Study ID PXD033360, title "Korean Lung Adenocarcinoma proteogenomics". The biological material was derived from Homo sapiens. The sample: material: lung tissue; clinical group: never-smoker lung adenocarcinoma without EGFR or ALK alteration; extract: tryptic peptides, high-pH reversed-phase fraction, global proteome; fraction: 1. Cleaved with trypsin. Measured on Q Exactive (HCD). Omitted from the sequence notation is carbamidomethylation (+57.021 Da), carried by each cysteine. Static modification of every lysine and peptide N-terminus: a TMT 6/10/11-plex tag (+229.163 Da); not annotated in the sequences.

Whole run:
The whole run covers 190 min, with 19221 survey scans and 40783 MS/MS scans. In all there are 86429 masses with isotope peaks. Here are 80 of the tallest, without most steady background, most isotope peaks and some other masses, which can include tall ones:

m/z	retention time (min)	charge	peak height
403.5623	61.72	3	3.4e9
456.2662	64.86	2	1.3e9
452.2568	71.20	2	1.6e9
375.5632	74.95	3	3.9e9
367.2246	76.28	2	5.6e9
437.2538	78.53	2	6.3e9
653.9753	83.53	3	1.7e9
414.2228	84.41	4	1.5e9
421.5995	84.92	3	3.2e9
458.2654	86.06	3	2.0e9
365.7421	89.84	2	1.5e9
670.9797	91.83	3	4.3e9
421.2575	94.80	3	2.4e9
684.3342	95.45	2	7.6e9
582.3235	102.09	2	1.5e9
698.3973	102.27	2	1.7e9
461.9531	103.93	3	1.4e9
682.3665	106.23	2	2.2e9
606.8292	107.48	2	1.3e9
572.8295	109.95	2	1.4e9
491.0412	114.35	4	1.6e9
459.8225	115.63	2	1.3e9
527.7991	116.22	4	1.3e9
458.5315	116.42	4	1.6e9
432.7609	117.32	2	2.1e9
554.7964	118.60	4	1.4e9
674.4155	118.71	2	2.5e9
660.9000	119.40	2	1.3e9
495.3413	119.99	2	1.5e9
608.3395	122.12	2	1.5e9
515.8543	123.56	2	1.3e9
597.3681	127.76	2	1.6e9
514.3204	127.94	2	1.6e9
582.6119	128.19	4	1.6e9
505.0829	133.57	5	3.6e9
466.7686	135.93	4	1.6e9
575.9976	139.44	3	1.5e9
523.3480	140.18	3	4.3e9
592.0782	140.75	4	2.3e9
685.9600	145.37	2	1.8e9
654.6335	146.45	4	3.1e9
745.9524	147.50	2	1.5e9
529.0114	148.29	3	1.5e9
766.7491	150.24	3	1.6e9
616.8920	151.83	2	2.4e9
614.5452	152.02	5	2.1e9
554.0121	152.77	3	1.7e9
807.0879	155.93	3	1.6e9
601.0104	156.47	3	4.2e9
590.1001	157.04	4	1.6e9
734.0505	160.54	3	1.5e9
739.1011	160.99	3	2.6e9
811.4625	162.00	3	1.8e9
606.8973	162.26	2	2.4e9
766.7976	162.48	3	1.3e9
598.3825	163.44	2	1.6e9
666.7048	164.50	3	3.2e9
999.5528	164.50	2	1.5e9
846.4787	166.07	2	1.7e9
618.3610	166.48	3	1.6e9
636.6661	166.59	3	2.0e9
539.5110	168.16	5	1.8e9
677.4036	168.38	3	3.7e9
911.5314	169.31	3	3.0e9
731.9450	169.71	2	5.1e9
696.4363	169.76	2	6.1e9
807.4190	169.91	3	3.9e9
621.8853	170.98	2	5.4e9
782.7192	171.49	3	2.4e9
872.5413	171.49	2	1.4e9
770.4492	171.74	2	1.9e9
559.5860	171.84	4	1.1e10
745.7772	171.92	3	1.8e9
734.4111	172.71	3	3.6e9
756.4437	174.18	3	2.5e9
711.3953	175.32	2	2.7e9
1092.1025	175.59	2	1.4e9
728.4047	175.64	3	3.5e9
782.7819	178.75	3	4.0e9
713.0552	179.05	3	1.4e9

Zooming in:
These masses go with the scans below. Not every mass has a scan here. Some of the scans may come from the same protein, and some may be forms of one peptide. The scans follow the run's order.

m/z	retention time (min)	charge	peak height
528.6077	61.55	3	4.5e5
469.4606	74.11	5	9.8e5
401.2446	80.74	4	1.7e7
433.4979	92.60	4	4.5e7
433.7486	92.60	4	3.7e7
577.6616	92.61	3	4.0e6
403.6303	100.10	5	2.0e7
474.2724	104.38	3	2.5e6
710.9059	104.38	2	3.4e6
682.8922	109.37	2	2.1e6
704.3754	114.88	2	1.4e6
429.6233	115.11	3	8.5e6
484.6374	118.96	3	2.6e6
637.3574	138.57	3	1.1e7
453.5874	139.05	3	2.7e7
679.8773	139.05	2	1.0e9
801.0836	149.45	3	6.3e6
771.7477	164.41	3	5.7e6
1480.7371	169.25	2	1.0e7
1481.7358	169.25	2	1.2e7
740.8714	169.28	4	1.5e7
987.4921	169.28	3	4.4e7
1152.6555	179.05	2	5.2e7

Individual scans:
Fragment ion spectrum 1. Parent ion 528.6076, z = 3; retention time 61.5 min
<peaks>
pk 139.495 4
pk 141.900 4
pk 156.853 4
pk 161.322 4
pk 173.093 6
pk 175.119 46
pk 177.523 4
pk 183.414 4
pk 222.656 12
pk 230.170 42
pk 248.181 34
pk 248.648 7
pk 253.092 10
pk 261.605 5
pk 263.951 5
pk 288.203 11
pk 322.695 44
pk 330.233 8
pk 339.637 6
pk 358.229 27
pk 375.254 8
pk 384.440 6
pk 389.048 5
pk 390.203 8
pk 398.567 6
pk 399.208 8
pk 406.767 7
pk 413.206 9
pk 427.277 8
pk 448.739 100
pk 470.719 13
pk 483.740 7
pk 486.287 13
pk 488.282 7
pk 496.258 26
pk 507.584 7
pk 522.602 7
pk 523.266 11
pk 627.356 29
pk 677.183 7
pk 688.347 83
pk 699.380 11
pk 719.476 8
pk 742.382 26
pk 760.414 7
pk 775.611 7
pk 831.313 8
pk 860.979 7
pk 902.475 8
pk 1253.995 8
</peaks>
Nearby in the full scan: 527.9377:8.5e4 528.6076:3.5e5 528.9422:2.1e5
Rank 1: QQSDHDAERLR
Conf.: secure
Source protein: Plectin (PLEC, Q15149)
Explained peaks:
448.74: y7++
688.35: b4
175.12: y1
322.70: y5++
230.17: cleaved tag
627.36: y5-NH3
358.23: b1
742.38: y6-NH3
470.72: b6++
486.29: b2
222.66: y3++
288.20: y2
253.09: DH internal
413.21: b5++
427.28: y3-NH3
330.23: a1
522.60: precursor-H2O+++

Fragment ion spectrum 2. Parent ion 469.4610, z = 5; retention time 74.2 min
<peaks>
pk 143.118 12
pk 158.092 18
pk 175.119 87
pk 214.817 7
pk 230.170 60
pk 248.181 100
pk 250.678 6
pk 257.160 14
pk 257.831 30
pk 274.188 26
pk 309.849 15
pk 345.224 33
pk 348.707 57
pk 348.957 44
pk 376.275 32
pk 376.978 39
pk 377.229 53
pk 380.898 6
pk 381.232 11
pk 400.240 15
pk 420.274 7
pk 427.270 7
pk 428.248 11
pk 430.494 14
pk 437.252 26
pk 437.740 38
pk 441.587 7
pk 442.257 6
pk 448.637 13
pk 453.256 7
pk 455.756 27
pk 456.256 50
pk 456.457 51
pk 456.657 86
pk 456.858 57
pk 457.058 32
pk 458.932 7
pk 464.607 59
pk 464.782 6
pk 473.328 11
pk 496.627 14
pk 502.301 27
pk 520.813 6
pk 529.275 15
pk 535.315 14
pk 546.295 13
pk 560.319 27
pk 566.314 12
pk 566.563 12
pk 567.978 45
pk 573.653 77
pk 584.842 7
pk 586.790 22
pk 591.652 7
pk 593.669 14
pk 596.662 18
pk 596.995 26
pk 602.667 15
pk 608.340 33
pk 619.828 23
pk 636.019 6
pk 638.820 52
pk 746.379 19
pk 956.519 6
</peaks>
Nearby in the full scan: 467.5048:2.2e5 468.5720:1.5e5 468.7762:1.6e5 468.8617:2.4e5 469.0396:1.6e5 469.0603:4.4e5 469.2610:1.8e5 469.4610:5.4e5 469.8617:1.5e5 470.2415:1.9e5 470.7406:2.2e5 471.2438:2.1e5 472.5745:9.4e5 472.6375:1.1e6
Rank 1: RRQEQIQAM(ox)PLADSQAVR isolated at M+1
Conf.: probable
Source protein: Plectin (PLEC, Q15149)
Explained peaks:
175.12: y1
456.66: precursor-CH4SO^5 isotope
230.17: cleaved tag
456.86: precursor-CH4SO^5 2nd isotope
456.46: precursor-CH4SO^5
456.26: y4-NH3
345.22: y3
457.06: precursor-CH4SO^5 3rd isotope
455.76: b5-NH3++
560.32: y5
274.19: y2
746.38: y7
158.09: y1-NH3
400.24: b4++
309.85: b5+++
257.16: y2-NH3
584.84: b7++
520.81: b6++
956.52: y9

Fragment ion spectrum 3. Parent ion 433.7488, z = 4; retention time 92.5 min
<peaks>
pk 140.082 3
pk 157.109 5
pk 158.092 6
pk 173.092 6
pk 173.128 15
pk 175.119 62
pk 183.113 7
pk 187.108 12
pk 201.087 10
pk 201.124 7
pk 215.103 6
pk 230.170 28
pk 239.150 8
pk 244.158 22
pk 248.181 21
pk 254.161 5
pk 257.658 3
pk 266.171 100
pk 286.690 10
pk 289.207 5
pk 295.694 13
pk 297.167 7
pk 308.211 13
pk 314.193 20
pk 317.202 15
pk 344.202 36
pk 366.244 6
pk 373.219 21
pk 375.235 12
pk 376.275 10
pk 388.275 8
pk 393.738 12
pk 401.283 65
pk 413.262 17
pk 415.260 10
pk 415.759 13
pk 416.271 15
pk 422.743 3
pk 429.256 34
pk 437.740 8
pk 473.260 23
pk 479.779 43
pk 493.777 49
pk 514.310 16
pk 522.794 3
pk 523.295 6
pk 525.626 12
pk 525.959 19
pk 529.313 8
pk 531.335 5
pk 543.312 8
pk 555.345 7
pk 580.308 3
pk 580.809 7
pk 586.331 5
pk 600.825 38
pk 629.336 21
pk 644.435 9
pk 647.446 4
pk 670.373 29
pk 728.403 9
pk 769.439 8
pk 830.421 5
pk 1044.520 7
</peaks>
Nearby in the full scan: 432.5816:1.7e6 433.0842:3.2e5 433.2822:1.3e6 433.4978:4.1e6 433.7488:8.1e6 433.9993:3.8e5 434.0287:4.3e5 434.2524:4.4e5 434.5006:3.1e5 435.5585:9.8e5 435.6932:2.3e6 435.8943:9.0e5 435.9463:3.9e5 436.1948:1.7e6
Rank 1: SVRDVAEVDTVRR isolated at M+1
Conf.: secure
Source protein: Plectin (PLEC, Q15149)
Explained peaks:
266.17: y4++
175.12: y1
493.78: b7++
600.83: b9++
344.20: b4++
429.26: b6++
670.37: b4-NH3
230.17: cleaved tag
473.26: y8++
629.34: y5-NH3
373.22: y6++
314.19: y2-NH3
413.26: y3-NH3
514.31: y4-NH3
317.20: b1
173.13: TV-CO internal
416.27: b2
393.74: b5++
187.11: DV-CO internal
201.09: AE internal
286.69: b3++
728.40: y6-NH3
437.74: y7++
388.28: a2
769.44: b5-NH3
543.31: b8++
201.12: TV internal
580.81: y10++ isotope
183.11: TV-H2O internal
555.35: b3-NH3
173.09: AE-CO internal
215.10: DV internal
158.09: y1-NH3
523.30: y9++ isotope
289.21: a1
157.11: y1-H2O
531.34: y4
580.31: y10++
522.79: y9++
257.66: y4-NH3++

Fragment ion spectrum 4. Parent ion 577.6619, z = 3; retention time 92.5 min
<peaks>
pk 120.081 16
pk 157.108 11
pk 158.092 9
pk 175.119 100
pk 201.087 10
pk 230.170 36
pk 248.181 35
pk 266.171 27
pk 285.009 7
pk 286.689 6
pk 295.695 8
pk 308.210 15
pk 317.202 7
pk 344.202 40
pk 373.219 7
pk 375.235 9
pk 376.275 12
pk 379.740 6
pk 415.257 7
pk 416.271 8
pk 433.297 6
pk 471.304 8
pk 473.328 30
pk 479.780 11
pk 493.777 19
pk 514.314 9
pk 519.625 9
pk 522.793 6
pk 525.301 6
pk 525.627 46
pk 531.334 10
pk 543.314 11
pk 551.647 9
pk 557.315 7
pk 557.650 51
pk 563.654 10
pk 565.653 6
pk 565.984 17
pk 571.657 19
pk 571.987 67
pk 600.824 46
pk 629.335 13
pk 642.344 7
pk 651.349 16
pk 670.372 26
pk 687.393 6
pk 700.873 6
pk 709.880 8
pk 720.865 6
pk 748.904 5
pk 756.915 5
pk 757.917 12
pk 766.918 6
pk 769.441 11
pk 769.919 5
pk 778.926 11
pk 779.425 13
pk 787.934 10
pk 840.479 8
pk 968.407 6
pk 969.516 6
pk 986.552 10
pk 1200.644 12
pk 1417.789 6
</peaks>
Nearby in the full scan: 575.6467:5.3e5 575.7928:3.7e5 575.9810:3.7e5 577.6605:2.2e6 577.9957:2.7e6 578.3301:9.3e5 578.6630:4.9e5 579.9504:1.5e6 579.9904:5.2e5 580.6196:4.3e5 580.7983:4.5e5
Rank 1: SVRDVAEVDTVRR
Conf.: secure
Source protein: Plectin (PLEC, Q15149)
Explained peaks:
175.12: y1
571.99: precursor-NH3+++
600.82: b9++
344.20: b4++
230.17: cleaved tag
266.17: y4++
670.37: b4-NH3
571.66: precursor-H2O+++
493.78: b7++
651.35: b10++
629.34: y5-NH3
779.43: b12++ isotope
1200.64: b9
769.44: b5-NH3
778.93: b12++
157.11: y1-H2O
543.31: b8++
201.09: AE internal
986.55: b7
531.33: y4
158.09: y1-NH3
514.31: y4-NH3
840.48: b6-NH3
416.27: b2
317.20: b1
373.22: y6++
642.34: b10-H2O++
286.69: b3++
522.79: y9++
969.52: b7-NH3
687.39: b4
769.92: b12-H2O++

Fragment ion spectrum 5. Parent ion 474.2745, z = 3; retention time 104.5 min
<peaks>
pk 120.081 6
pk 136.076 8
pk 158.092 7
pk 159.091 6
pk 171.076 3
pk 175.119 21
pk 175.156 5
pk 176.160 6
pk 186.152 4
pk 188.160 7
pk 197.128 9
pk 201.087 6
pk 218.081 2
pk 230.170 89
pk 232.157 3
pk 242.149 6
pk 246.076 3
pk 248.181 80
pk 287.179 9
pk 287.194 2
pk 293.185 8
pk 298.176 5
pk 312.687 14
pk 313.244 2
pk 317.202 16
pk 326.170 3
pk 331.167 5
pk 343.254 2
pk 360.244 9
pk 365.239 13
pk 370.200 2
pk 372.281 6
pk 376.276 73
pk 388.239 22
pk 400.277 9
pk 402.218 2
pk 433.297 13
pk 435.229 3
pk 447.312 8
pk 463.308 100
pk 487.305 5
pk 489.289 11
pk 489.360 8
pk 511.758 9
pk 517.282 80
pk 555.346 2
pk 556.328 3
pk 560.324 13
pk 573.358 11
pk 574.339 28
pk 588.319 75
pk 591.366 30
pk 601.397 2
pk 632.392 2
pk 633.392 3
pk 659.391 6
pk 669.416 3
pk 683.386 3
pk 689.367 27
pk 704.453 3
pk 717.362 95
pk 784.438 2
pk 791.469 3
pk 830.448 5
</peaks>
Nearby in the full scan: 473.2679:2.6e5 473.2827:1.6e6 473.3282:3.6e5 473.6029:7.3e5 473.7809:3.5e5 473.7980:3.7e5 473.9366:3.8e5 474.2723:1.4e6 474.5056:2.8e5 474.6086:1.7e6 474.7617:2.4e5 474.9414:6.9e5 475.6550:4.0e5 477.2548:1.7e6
Rank 1: SAEAELQSK
Conf.: secure
Source protein: Plectin (PLEC, Q15149)
Explained peaks:
463.31: y2
717.36: b5
230.17: cleaved tag
517.28: b3
588.32: b4
376.28: y1
591.37: y3
574.34: y3-NH3
689.37: a5
388.24: b2
317.20: b1
560.32: a4
573.36: y3-H2O
489.29: a3
360.24: a2
287.18: y3-H2O++
201.09: AE internal
242.15: LQ internal
830.45: b6
704.45: y4
232.16: y2++

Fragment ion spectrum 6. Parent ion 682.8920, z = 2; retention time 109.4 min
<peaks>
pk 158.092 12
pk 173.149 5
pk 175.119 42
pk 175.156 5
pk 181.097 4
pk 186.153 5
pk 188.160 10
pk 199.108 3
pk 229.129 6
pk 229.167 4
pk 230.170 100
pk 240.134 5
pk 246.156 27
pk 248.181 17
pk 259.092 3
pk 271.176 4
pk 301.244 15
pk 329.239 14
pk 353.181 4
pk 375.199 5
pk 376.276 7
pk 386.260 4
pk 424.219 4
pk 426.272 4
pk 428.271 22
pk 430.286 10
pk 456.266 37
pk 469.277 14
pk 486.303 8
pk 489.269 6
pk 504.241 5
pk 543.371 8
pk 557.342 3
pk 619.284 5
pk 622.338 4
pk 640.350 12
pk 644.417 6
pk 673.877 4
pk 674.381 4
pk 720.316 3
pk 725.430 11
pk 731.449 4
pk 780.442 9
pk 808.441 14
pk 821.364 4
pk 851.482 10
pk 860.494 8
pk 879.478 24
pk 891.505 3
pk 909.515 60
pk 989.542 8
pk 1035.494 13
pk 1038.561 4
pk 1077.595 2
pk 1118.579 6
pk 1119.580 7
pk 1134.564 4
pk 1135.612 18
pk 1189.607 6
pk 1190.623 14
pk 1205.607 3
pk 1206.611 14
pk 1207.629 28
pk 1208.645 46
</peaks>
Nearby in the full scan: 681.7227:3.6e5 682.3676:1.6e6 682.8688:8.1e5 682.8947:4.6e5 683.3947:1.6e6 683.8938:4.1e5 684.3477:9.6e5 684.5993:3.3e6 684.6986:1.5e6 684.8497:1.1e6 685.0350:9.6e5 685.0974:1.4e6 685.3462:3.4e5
Rank 1: PEPSPAAPTLR
Conf.: secure
Source protein: Plectin (PLEC, Q15149)
Explained peaks:
230.17: cleaved tag
909.52: y9
175.12: y1
456.27: b2
879.48: b7
428.27: a2
469.28: y4-NH3
808.44: b6
158.09: y1-NH3
640.35: b4
725.43: y7
851.48: a7
780.44: a6
486.30: y4
240.13: PAA internal
271.18: y2-NH3
674.38: precursor-NH3++
622.34: b4-H2O
353.18: PSPA internal
424.22: PSPAA internal
1038.56: y10
891.51: y9-H2O
557.34: y5

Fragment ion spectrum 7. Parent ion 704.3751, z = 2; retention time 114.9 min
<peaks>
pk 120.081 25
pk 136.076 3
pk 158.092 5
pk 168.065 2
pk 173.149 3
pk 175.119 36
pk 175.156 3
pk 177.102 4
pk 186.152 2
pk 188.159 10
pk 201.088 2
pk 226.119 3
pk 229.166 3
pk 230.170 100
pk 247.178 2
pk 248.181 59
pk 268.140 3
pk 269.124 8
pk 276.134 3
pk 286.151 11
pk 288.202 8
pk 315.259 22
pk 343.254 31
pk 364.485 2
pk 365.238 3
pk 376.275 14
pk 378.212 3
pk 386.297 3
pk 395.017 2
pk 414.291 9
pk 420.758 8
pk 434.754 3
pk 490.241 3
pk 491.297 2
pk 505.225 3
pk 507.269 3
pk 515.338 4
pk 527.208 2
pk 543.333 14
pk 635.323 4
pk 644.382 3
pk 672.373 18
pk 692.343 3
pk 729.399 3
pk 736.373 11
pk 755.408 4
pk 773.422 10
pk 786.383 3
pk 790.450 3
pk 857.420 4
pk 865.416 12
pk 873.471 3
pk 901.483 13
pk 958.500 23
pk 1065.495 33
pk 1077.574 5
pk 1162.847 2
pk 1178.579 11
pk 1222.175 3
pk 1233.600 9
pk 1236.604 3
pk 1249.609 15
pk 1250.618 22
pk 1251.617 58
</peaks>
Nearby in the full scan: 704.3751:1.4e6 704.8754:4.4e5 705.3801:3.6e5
Rank 1: LAEETQGFQR
Conf.: secure
Source protein: Plectin (PLEC, Q15149)
Explained peaks:
230.17: cleaved tag
175.12: y1
1065.50: y9
343.25: b1
120.08: immonium F
958.50: b7
315.26: a1
672.37: b4
543.33: b3
901.48: b6
865.42: y7
286.15: y2-NH3
736.37: y6
773.42: b5
414.29: b2
158.09: y1-NH3
755.41: b5-H2O
515.34: a3
635.32: y5
507.27: y4
644.38: a4
386.30: a2
490.24: y4-NH3
276.13: FQ internal
201.09: AE internal

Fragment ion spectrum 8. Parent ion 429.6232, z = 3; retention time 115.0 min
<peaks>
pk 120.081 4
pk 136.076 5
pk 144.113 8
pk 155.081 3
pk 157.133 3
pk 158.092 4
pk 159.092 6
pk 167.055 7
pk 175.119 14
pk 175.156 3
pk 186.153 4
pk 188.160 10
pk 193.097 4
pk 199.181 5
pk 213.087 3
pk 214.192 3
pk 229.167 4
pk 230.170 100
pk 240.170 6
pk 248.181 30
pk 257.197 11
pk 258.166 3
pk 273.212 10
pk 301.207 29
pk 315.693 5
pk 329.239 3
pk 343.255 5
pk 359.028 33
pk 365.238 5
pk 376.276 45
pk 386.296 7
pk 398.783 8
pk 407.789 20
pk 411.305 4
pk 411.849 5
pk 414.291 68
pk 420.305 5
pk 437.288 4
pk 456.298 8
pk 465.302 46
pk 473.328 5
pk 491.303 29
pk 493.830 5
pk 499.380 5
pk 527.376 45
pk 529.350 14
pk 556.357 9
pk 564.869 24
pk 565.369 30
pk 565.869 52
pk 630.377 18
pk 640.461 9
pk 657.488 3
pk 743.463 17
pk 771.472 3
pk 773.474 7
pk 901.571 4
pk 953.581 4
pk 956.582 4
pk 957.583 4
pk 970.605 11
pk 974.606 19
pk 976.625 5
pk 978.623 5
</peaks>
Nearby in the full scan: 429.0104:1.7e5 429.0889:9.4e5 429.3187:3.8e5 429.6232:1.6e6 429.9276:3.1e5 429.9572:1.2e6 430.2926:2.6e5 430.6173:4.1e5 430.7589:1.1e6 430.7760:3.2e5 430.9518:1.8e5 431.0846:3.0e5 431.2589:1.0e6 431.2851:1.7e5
Rank 1: ALILRDK
Conf.: secure
Source protein: Plectin (PLEC, Q15149)
Explained peaks:
230.17: cleaved tag
414.29: b2
376.28: y1
527.38: b3
491.30: y2
301.21: b1
630.38: y3-NH3
743.46: y4-NH3
273.21: a1
640.46: b4
398.78: b5++
456.30: b6++
386.30: a2
499.38: a3
315.69: y3-NH3++
493.83: y6++
437.29: y5++

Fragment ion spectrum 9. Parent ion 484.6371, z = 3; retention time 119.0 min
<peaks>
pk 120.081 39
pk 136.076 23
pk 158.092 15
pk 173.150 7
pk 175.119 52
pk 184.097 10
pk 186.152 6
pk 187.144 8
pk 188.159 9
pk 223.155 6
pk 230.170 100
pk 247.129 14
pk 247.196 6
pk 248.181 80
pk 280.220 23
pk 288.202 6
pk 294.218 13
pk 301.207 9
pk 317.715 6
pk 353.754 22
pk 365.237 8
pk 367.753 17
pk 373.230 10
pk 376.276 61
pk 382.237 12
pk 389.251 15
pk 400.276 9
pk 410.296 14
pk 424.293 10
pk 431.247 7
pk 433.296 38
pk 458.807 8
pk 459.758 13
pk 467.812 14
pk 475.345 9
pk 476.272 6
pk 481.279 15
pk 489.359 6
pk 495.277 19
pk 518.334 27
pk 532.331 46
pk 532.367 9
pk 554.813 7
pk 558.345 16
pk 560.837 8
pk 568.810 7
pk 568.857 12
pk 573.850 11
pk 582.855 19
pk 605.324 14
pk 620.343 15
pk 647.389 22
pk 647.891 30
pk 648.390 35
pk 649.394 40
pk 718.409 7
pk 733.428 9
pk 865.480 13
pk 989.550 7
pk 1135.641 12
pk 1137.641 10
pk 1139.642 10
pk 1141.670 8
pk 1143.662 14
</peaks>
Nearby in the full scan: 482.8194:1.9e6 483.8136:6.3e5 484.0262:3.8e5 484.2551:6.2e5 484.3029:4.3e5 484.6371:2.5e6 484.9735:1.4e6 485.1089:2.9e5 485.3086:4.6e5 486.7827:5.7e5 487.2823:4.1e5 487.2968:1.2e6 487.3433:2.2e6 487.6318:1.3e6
Rank 1: KFISETLR
Conf.: secure
Source protein: Plectin (PLEC, Q15149)
Explained peaks:
230.17: cleaved tag
175.12: y1
532.33: b5++
120.08: immonium F
582.86: b6++
367.75: b2++
158.09: y1-NH3
389.25: y3
467.81: b4++
605.32: y5
865.48: y7
294.22: b1++
573.85: b6-H2O++
424.29: b3++
458.81: b4-H2O++
718.41: y6
288.20: y2

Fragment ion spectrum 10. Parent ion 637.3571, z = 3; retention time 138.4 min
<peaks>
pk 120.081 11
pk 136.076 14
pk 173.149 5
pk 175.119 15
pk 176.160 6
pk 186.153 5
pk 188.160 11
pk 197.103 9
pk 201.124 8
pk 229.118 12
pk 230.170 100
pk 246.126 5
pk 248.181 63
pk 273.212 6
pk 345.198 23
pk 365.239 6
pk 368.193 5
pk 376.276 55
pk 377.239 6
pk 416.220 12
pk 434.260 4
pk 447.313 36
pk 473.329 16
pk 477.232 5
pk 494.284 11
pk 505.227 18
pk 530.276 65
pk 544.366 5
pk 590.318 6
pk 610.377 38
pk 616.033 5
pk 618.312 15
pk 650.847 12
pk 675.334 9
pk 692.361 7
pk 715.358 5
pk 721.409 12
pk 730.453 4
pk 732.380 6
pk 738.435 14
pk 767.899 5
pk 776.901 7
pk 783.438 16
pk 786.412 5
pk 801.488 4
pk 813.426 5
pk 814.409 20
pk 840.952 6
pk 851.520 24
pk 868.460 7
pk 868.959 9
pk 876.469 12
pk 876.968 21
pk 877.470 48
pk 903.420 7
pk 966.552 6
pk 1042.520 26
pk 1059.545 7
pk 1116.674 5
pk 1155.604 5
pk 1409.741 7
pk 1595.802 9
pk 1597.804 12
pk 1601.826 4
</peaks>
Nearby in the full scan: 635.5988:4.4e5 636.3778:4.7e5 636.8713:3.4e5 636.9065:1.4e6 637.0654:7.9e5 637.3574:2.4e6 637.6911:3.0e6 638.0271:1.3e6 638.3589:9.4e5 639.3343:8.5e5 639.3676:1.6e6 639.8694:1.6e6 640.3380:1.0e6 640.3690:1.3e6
Rank 1: DCLGRLDLQYAK
Conf.: secure
Source protein: Plectin (PLEC, Q15149)
Explained peaks:
230.17: cleaved tag
530.28: b7++
376.28: y1
610.38: y3
447.31: y2
1042.52: b7-NH3
851.52: y5
345.20: b1
814.41: b5-NH3
505.23: b2
783.44: y11++
618.31: b3
738.44: y4
136.08: immonium Y
416.22: b5++
229.12: LD internal
650.85: b9++
721.41: y4-NH3
675.33: b4
201.12: LD-CO internal
1059.55: b7
732.38: b10++
590.32: a3
966.55: y6
477.23: a2
813.43: b5-H2O
767.90: b11++
1155.60: b8-NH3

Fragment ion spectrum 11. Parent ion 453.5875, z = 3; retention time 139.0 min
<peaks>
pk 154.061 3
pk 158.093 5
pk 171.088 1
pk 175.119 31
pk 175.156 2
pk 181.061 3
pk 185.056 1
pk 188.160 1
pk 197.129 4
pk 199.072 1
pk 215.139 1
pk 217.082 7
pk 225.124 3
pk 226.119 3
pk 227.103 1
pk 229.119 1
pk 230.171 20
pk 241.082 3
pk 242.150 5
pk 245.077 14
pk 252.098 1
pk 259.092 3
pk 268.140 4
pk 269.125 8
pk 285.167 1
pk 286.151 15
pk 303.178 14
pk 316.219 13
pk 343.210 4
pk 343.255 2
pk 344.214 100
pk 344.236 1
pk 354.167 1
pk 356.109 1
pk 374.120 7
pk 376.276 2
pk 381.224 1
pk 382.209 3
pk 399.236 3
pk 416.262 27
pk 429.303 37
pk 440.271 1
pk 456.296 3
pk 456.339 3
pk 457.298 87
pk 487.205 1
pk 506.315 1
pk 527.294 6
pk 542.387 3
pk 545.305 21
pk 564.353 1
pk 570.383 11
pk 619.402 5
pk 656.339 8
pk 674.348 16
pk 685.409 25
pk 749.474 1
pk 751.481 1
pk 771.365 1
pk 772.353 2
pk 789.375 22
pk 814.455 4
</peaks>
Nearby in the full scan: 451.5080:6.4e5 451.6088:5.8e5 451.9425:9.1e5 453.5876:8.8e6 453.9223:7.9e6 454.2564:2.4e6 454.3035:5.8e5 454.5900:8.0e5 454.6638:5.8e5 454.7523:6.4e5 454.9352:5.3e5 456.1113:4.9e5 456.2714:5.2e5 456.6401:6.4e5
Rank 1: NLLDEELQR
Conf.: secure
Source protein: Plectin (PLEC, Q15149)
Explained peaks:
344.21: b1
457.30: b2
429.30: a2
175.12: y1
416.26: y3
685.41: b4
789.38: y6
545.31: y4
230.17: cleaved tag
674.35: y5
286.15: y2-NH3
303.18: y2
245.08: DE internal
316.22: a1
570.38: b3
656.34: y5-H2O
217.08: DE-CO internal
374.12: DEE internal
527.29: y4-H2O
158.09: y1-NH3
242.15: LQ internal
814.46: b5
399.24: y3-NH3
542.39: a3
259.09: EE internal
241.08: EE-H2O internal
772.35: y6-NH3
771.37: y6-H2O
356.11: DEE-H2O internal
285.17: y2-H2O
487.21: LDEE internal
229.12: LD internal
440.27: b2-NH3

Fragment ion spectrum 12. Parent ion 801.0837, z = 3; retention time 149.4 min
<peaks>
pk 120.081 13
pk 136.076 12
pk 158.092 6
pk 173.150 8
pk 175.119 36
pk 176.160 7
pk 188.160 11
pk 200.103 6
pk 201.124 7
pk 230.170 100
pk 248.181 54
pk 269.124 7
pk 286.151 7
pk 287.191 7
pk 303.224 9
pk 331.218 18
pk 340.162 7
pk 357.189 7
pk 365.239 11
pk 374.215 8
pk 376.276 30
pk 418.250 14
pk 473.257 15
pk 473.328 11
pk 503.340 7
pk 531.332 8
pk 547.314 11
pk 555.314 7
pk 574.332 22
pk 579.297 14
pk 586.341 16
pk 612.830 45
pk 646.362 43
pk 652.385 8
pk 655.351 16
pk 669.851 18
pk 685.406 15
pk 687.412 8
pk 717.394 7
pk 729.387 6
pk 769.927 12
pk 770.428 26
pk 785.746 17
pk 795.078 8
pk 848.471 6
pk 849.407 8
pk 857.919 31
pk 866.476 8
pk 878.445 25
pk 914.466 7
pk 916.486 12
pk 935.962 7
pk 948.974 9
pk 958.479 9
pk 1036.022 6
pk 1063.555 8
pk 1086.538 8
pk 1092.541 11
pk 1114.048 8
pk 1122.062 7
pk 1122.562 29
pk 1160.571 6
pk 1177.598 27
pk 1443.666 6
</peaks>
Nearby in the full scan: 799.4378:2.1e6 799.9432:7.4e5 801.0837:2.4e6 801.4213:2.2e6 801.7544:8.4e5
Rank 1: GGELVYT(fo)DSEARDVFEK
Conf.: probable
Source protein: Plectin (PLEC, Q15149)
Explained peaks:
230.17: cleaved tag
376.28: y1
586.34: b4
655.35: y9++
685.41: b5
473.26: b3
120.08: immonium F
136.08: immonium Y
547.31: y7++
1092.54: b8
795.08: precursor-H2O+++
866.48: y5
652.39: y3
287.19: b1
848.47: b6

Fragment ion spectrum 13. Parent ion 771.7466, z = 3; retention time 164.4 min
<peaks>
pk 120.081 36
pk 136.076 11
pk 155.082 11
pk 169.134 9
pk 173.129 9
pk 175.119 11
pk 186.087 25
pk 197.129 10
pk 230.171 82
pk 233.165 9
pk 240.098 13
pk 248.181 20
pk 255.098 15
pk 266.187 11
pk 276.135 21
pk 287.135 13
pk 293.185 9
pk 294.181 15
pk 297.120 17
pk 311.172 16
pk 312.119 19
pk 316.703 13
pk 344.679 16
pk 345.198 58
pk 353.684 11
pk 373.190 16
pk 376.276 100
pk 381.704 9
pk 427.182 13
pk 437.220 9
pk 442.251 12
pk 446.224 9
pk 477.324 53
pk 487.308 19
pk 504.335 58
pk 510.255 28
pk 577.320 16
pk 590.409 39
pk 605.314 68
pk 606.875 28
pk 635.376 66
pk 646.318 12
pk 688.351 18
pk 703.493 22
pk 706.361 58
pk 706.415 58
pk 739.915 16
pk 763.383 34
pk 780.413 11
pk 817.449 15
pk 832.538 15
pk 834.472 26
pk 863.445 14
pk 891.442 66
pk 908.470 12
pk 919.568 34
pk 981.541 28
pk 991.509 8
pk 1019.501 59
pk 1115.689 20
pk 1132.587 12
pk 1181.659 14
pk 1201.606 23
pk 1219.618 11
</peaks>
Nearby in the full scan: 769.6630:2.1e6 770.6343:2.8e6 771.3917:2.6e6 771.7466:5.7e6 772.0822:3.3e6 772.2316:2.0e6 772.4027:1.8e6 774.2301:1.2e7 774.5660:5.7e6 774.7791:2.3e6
Rank 1: DPYTGQQISLFQAMQK
Conf.: secure
Source protein: Plectin (PLEC, Q15149) (or a close relative)
Explained peaks:
376.28: y1
230.17: cleaved tag
605.31: b3
891.44: b6
635.38: y3
1019.50: b7
706.36: b4
706.42: y4
345.20: b1
504.34: y2
120.08: immonium F
763.38: b5
981.54: y6
834.47: y5
186.09: GQ internal
1201.61: b9-H2O
276.14: FQ internal
487.31: y2-NH3
688.35: b4-H2O
577.32: a3
817.45: y5-NH3
863.45: a6
1181.66: y8
287.14: TGQ internal
442.25: b2
1132.59: b8
136.08: immonium Y
1219.62: b9
991.51: a7

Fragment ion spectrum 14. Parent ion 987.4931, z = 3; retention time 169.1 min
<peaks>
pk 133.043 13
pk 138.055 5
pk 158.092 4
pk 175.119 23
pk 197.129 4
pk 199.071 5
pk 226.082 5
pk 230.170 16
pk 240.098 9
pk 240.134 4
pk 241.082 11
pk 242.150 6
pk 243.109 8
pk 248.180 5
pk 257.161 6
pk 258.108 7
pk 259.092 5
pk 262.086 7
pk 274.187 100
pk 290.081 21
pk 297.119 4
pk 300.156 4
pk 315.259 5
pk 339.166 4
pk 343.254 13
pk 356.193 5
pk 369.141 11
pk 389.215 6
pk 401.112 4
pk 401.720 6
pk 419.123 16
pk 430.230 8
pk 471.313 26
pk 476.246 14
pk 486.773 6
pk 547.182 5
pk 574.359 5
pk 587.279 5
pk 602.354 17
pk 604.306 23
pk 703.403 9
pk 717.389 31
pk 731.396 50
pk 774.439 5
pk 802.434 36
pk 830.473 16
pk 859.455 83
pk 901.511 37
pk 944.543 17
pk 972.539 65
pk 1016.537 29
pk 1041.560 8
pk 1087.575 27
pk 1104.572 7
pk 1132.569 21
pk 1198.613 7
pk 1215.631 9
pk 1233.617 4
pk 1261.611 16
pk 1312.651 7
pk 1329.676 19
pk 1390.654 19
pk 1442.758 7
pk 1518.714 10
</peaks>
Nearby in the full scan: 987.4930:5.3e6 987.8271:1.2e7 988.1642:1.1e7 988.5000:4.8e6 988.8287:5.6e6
Rank 1: LQMEAGLCEEQLNQADALLQSDVR
Conf.: secure
Source protein: Plectin (PLEC, Q15149)
Explained peaks:
274.19: y2
859.46: b6
972.54: b7
731.40: b4
901.51: y8
802.43: b5
717.39: y6
1016.54: y9
1087.58: y10
471.31: b2
175.12: y1
604.31: y5
1132.57: b8
290.08: CE internal
1329.68: y12
1390.65: b10
602.35: b3
944.54: a7
1261.61: b9
419.12: CEE internal
830.47: y7
230.17: cleaved tag
476.25: y4
343.25: b1
133.04: immonium C(cam)
241.08: EE-H2O internal
1518.71: b11
240.10: EQ-H2O internal
1215.63: y11
703.40: a4
243.11: NQ internal
1442.76: y13
1198.61: y11-NH3
258.11: EQ internal
1104.57: a8
1312.65: y12-NH3
262.09: CE-CO internal
389.22: y3
242.15: QL internal
257.16: y2-NH3
356.19: QLN internal
774.44: a5
574.36: a3
547.18: CEEQ internal
259.09: EE internal
315.26: a1
587.28: y5-NH3
300.16: DAL internal
401.11: CEE-H2O internal
158.09: y1-NH3
1233.62: a9

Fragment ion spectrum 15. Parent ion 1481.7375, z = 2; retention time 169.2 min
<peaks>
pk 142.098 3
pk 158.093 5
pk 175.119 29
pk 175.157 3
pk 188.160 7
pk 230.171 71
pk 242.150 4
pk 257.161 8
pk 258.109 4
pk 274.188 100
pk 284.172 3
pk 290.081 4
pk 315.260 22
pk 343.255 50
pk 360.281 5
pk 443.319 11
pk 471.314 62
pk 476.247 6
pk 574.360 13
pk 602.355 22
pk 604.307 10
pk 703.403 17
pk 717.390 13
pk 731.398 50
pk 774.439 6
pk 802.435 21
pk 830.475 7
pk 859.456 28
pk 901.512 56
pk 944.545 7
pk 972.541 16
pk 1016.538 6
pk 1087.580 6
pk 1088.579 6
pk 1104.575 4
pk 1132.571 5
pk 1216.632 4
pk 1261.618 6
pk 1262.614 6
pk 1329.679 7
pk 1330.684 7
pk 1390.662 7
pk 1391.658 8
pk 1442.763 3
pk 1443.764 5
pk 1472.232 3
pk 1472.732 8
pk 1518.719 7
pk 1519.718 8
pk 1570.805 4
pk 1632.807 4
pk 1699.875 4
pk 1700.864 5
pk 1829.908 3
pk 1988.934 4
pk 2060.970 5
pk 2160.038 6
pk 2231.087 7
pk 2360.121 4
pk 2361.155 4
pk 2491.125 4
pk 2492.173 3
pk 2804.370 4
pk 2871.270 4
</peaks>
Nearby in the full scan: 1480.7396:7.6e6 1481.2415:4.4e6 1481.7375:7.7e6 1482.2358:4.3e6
Rank 1: LQMEAGLCEEQLNQADALLQSDVR isolated at M+2
Conf.: uncertain
Other possibilities: LQMEAGLCEEQ(deam)LNQADALLQSDVR isolated at M+1 [outside chance]; LQMEAGLCEEQLNQ(deam)ADALLQSDVR isolated at M+1 [outside chance]
Either deamidation, or the instrument picked a heavier isotope.
Source protein: Plectin (PLEC, Q15149)
Explained peaks, assuming the first:
274.19: y2
230.17: cleaved tag
471.31: b2
901.51: y8
731.40: b4
343.26: b1
175.12: y1
859.46: b6
315.26: a1
602.36: b3
802.44: b5
703.40: a4
972.54: b7
717.39: y6
574.36: a3
443.32: a2
604.31: y5
1472.73: precursor-NH3++ isotope
1519.72: b11 isotope
257.16: y2-NH3
1391.66: b10 isotope
1390.66: b10
1518.72: b11
830.48: y7
1330.68: y12 isotope
944.55: a7
1329.68: y12
1016.54: y9
1088.58: y10 isotope
774.44: a5
1087.58: y10
476.25: y4
1262.61: b9 isotope
1261.62: b9
1443.76: y13 isotope
158.09: y1-NH3
1700.86: y15 isotope
1132.57: b8
242.15: QL internal
290.08: CE internal
258.11: EQ internal
1699.88: y15
1988.93: y17
1104.58: a8
1472.23: precursor-NH3++
1442.76: y13

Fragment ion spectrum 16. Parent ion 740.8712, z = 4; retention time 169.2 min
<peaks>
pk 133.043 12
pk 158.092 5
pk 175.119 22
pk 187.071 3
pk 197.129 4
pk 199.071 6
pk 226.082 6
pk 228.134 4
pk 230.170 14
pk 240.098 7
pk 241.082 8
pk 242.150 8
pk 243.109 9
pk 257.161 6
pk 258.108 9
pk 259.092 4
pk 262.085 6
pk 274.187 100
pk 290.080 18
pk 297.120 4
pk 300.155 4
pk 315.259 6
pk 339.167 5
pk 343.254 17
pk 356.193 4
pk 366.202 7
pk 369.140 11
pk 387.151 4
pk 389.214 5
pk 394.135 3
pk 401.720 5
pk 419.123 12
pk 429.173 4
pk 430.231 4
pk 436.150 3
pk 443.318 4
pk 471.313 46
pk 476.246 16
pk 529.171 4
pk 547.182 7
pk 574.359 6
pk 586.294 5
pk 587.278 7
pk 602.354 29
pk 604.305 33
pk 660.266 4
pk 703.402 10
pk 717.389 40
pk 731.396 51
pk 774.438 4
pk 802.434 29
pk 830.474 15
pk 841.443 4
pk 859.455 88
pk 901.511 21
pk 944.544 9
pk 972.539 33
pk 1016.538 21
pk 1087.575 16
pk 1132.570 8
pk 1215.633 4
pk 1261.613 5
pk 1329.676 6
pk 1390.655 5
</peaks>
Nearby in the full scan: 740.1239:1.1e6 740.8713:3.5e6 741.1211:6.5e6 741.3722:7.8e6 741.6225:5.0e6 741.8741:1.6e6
The same neutral mass as scan 14, in a different charge state and at about the same time. The peaks in common include that scan's y5, y6, y7, y8, y9, y10, y11 and y12.
Rank 1: LQMEAGLCEEQLNQADALLQSDVR
Conf.: secure
Source protein: Plectin (PLEC, Q15149)
Explained peaks:
274.19: y2
859.46: b6
731.40: b4
471.31: b2
717.39: y6
972.54: b7
604.31: y5
802.43: b5
602.35: b3
175.12: y1
1016.54: y9
901.51: y8
290.08: CE internal
343.25: b1
1087.58: y10
476.25: y4
830.47: y7
230.17: cleaved tag
133.04: immonium C(cam)
419.12: CEE internal
369.14: EEQ-H2O internal
703.40: a4
944.54: a7
243.11: NQ internal
258.11: EQ internal
241.08: EE-H2O internal
1132.57: b8
242.15: QL internal
587.28: y5-NH3
547.18: CEEQ internal
240.10: EQ-H2O internal
262.09: CE-CO internal
574.36: a3
257.16: y2-NH3
1329.68: y12
315.26: a1
389.21: y3
1261.61: b9
586.29: y5-H2O
1390.66: b10
158.09: y1-NH3
356.19: QLN internal
1215.63: y11
841.44: b6-H2O
774.44: a5
300.16: DAL internal
228.13: LN internal
259.09: EE internal
387.15: EEQ internal
429.17: NQAD internal
443.32: a2
187.07: AD internal

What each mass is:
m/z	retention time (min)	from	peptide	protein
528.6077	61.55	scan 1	QQSDHDAERLR	PLEC
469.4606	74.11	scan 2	RRQEQIQAM(ox)PLADSQAVR isolated at M+1	PLEC
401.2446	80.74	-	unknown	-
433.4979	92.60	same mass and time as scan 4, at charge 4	SVRDVAEVDTVRR	PLEC
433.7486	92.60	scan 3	SVRDVAEVDTVRR isolated at M+1	PLEC
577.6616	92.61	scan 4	SVRDVAEVDTVRR	PLEC
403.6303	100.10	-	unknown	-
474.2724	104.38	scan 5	SAEAELQSK	PLEC
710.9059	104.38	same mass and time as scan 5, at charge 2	SAEAELQSK	PLEC
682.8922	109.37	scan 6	PEPSPAAPTLR	PLEC
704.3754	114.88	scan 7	LAEETQGFQR	PLEC
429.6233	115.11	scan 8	ALILRDK	PLEC
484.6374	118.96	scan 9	KFISETLR	PLEC
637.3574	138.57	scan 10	DCLGRLDLQYAK	PLEC
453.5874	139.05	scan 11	NLLDEELQR	PLEC
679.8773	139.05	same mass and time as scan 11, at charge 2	NLLDEELQR	PLEC
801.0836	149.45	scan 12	GGELVYT(fo)DSEARDVFEK	PLEC
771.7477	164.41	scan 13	DPYTGQQISLFQAMQK	PLEC (or a close relative)
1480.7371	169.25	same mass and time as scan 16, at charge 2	LQMEAGLCEEQLNQADALLQSDVR	PLEC
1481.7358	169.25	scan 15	LQMEAGLCEEQLNQADALLQSDVR isolated at M+2 (uncertain)	PLEC
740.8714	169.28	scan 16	LQMEAGLCEEQLNQADALLQSDVR	PLEC
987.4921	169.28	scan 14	LQMEAGLCEEQLNQADALLQSDVR	PLEC
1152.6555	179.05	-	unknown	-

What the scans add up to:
- Scans 1, 2, 3, 4, 5, 6, 7, 8, 9, 10, 11, 12, 13, 14, 15 and 16: 13 peptides of Plectin (PLEC, Q15149). These scans cover residues 538-561, 729-740, 1191-1201, 1365-1382, 1472-1479, 1710-1718, 2340-2348, 2390-2396, 2494-2503, 2576-2586, 2916-2931, 3028-3044 and 3143-3155 of its 4684 residues. 1 of the peptides could also come from a close relative.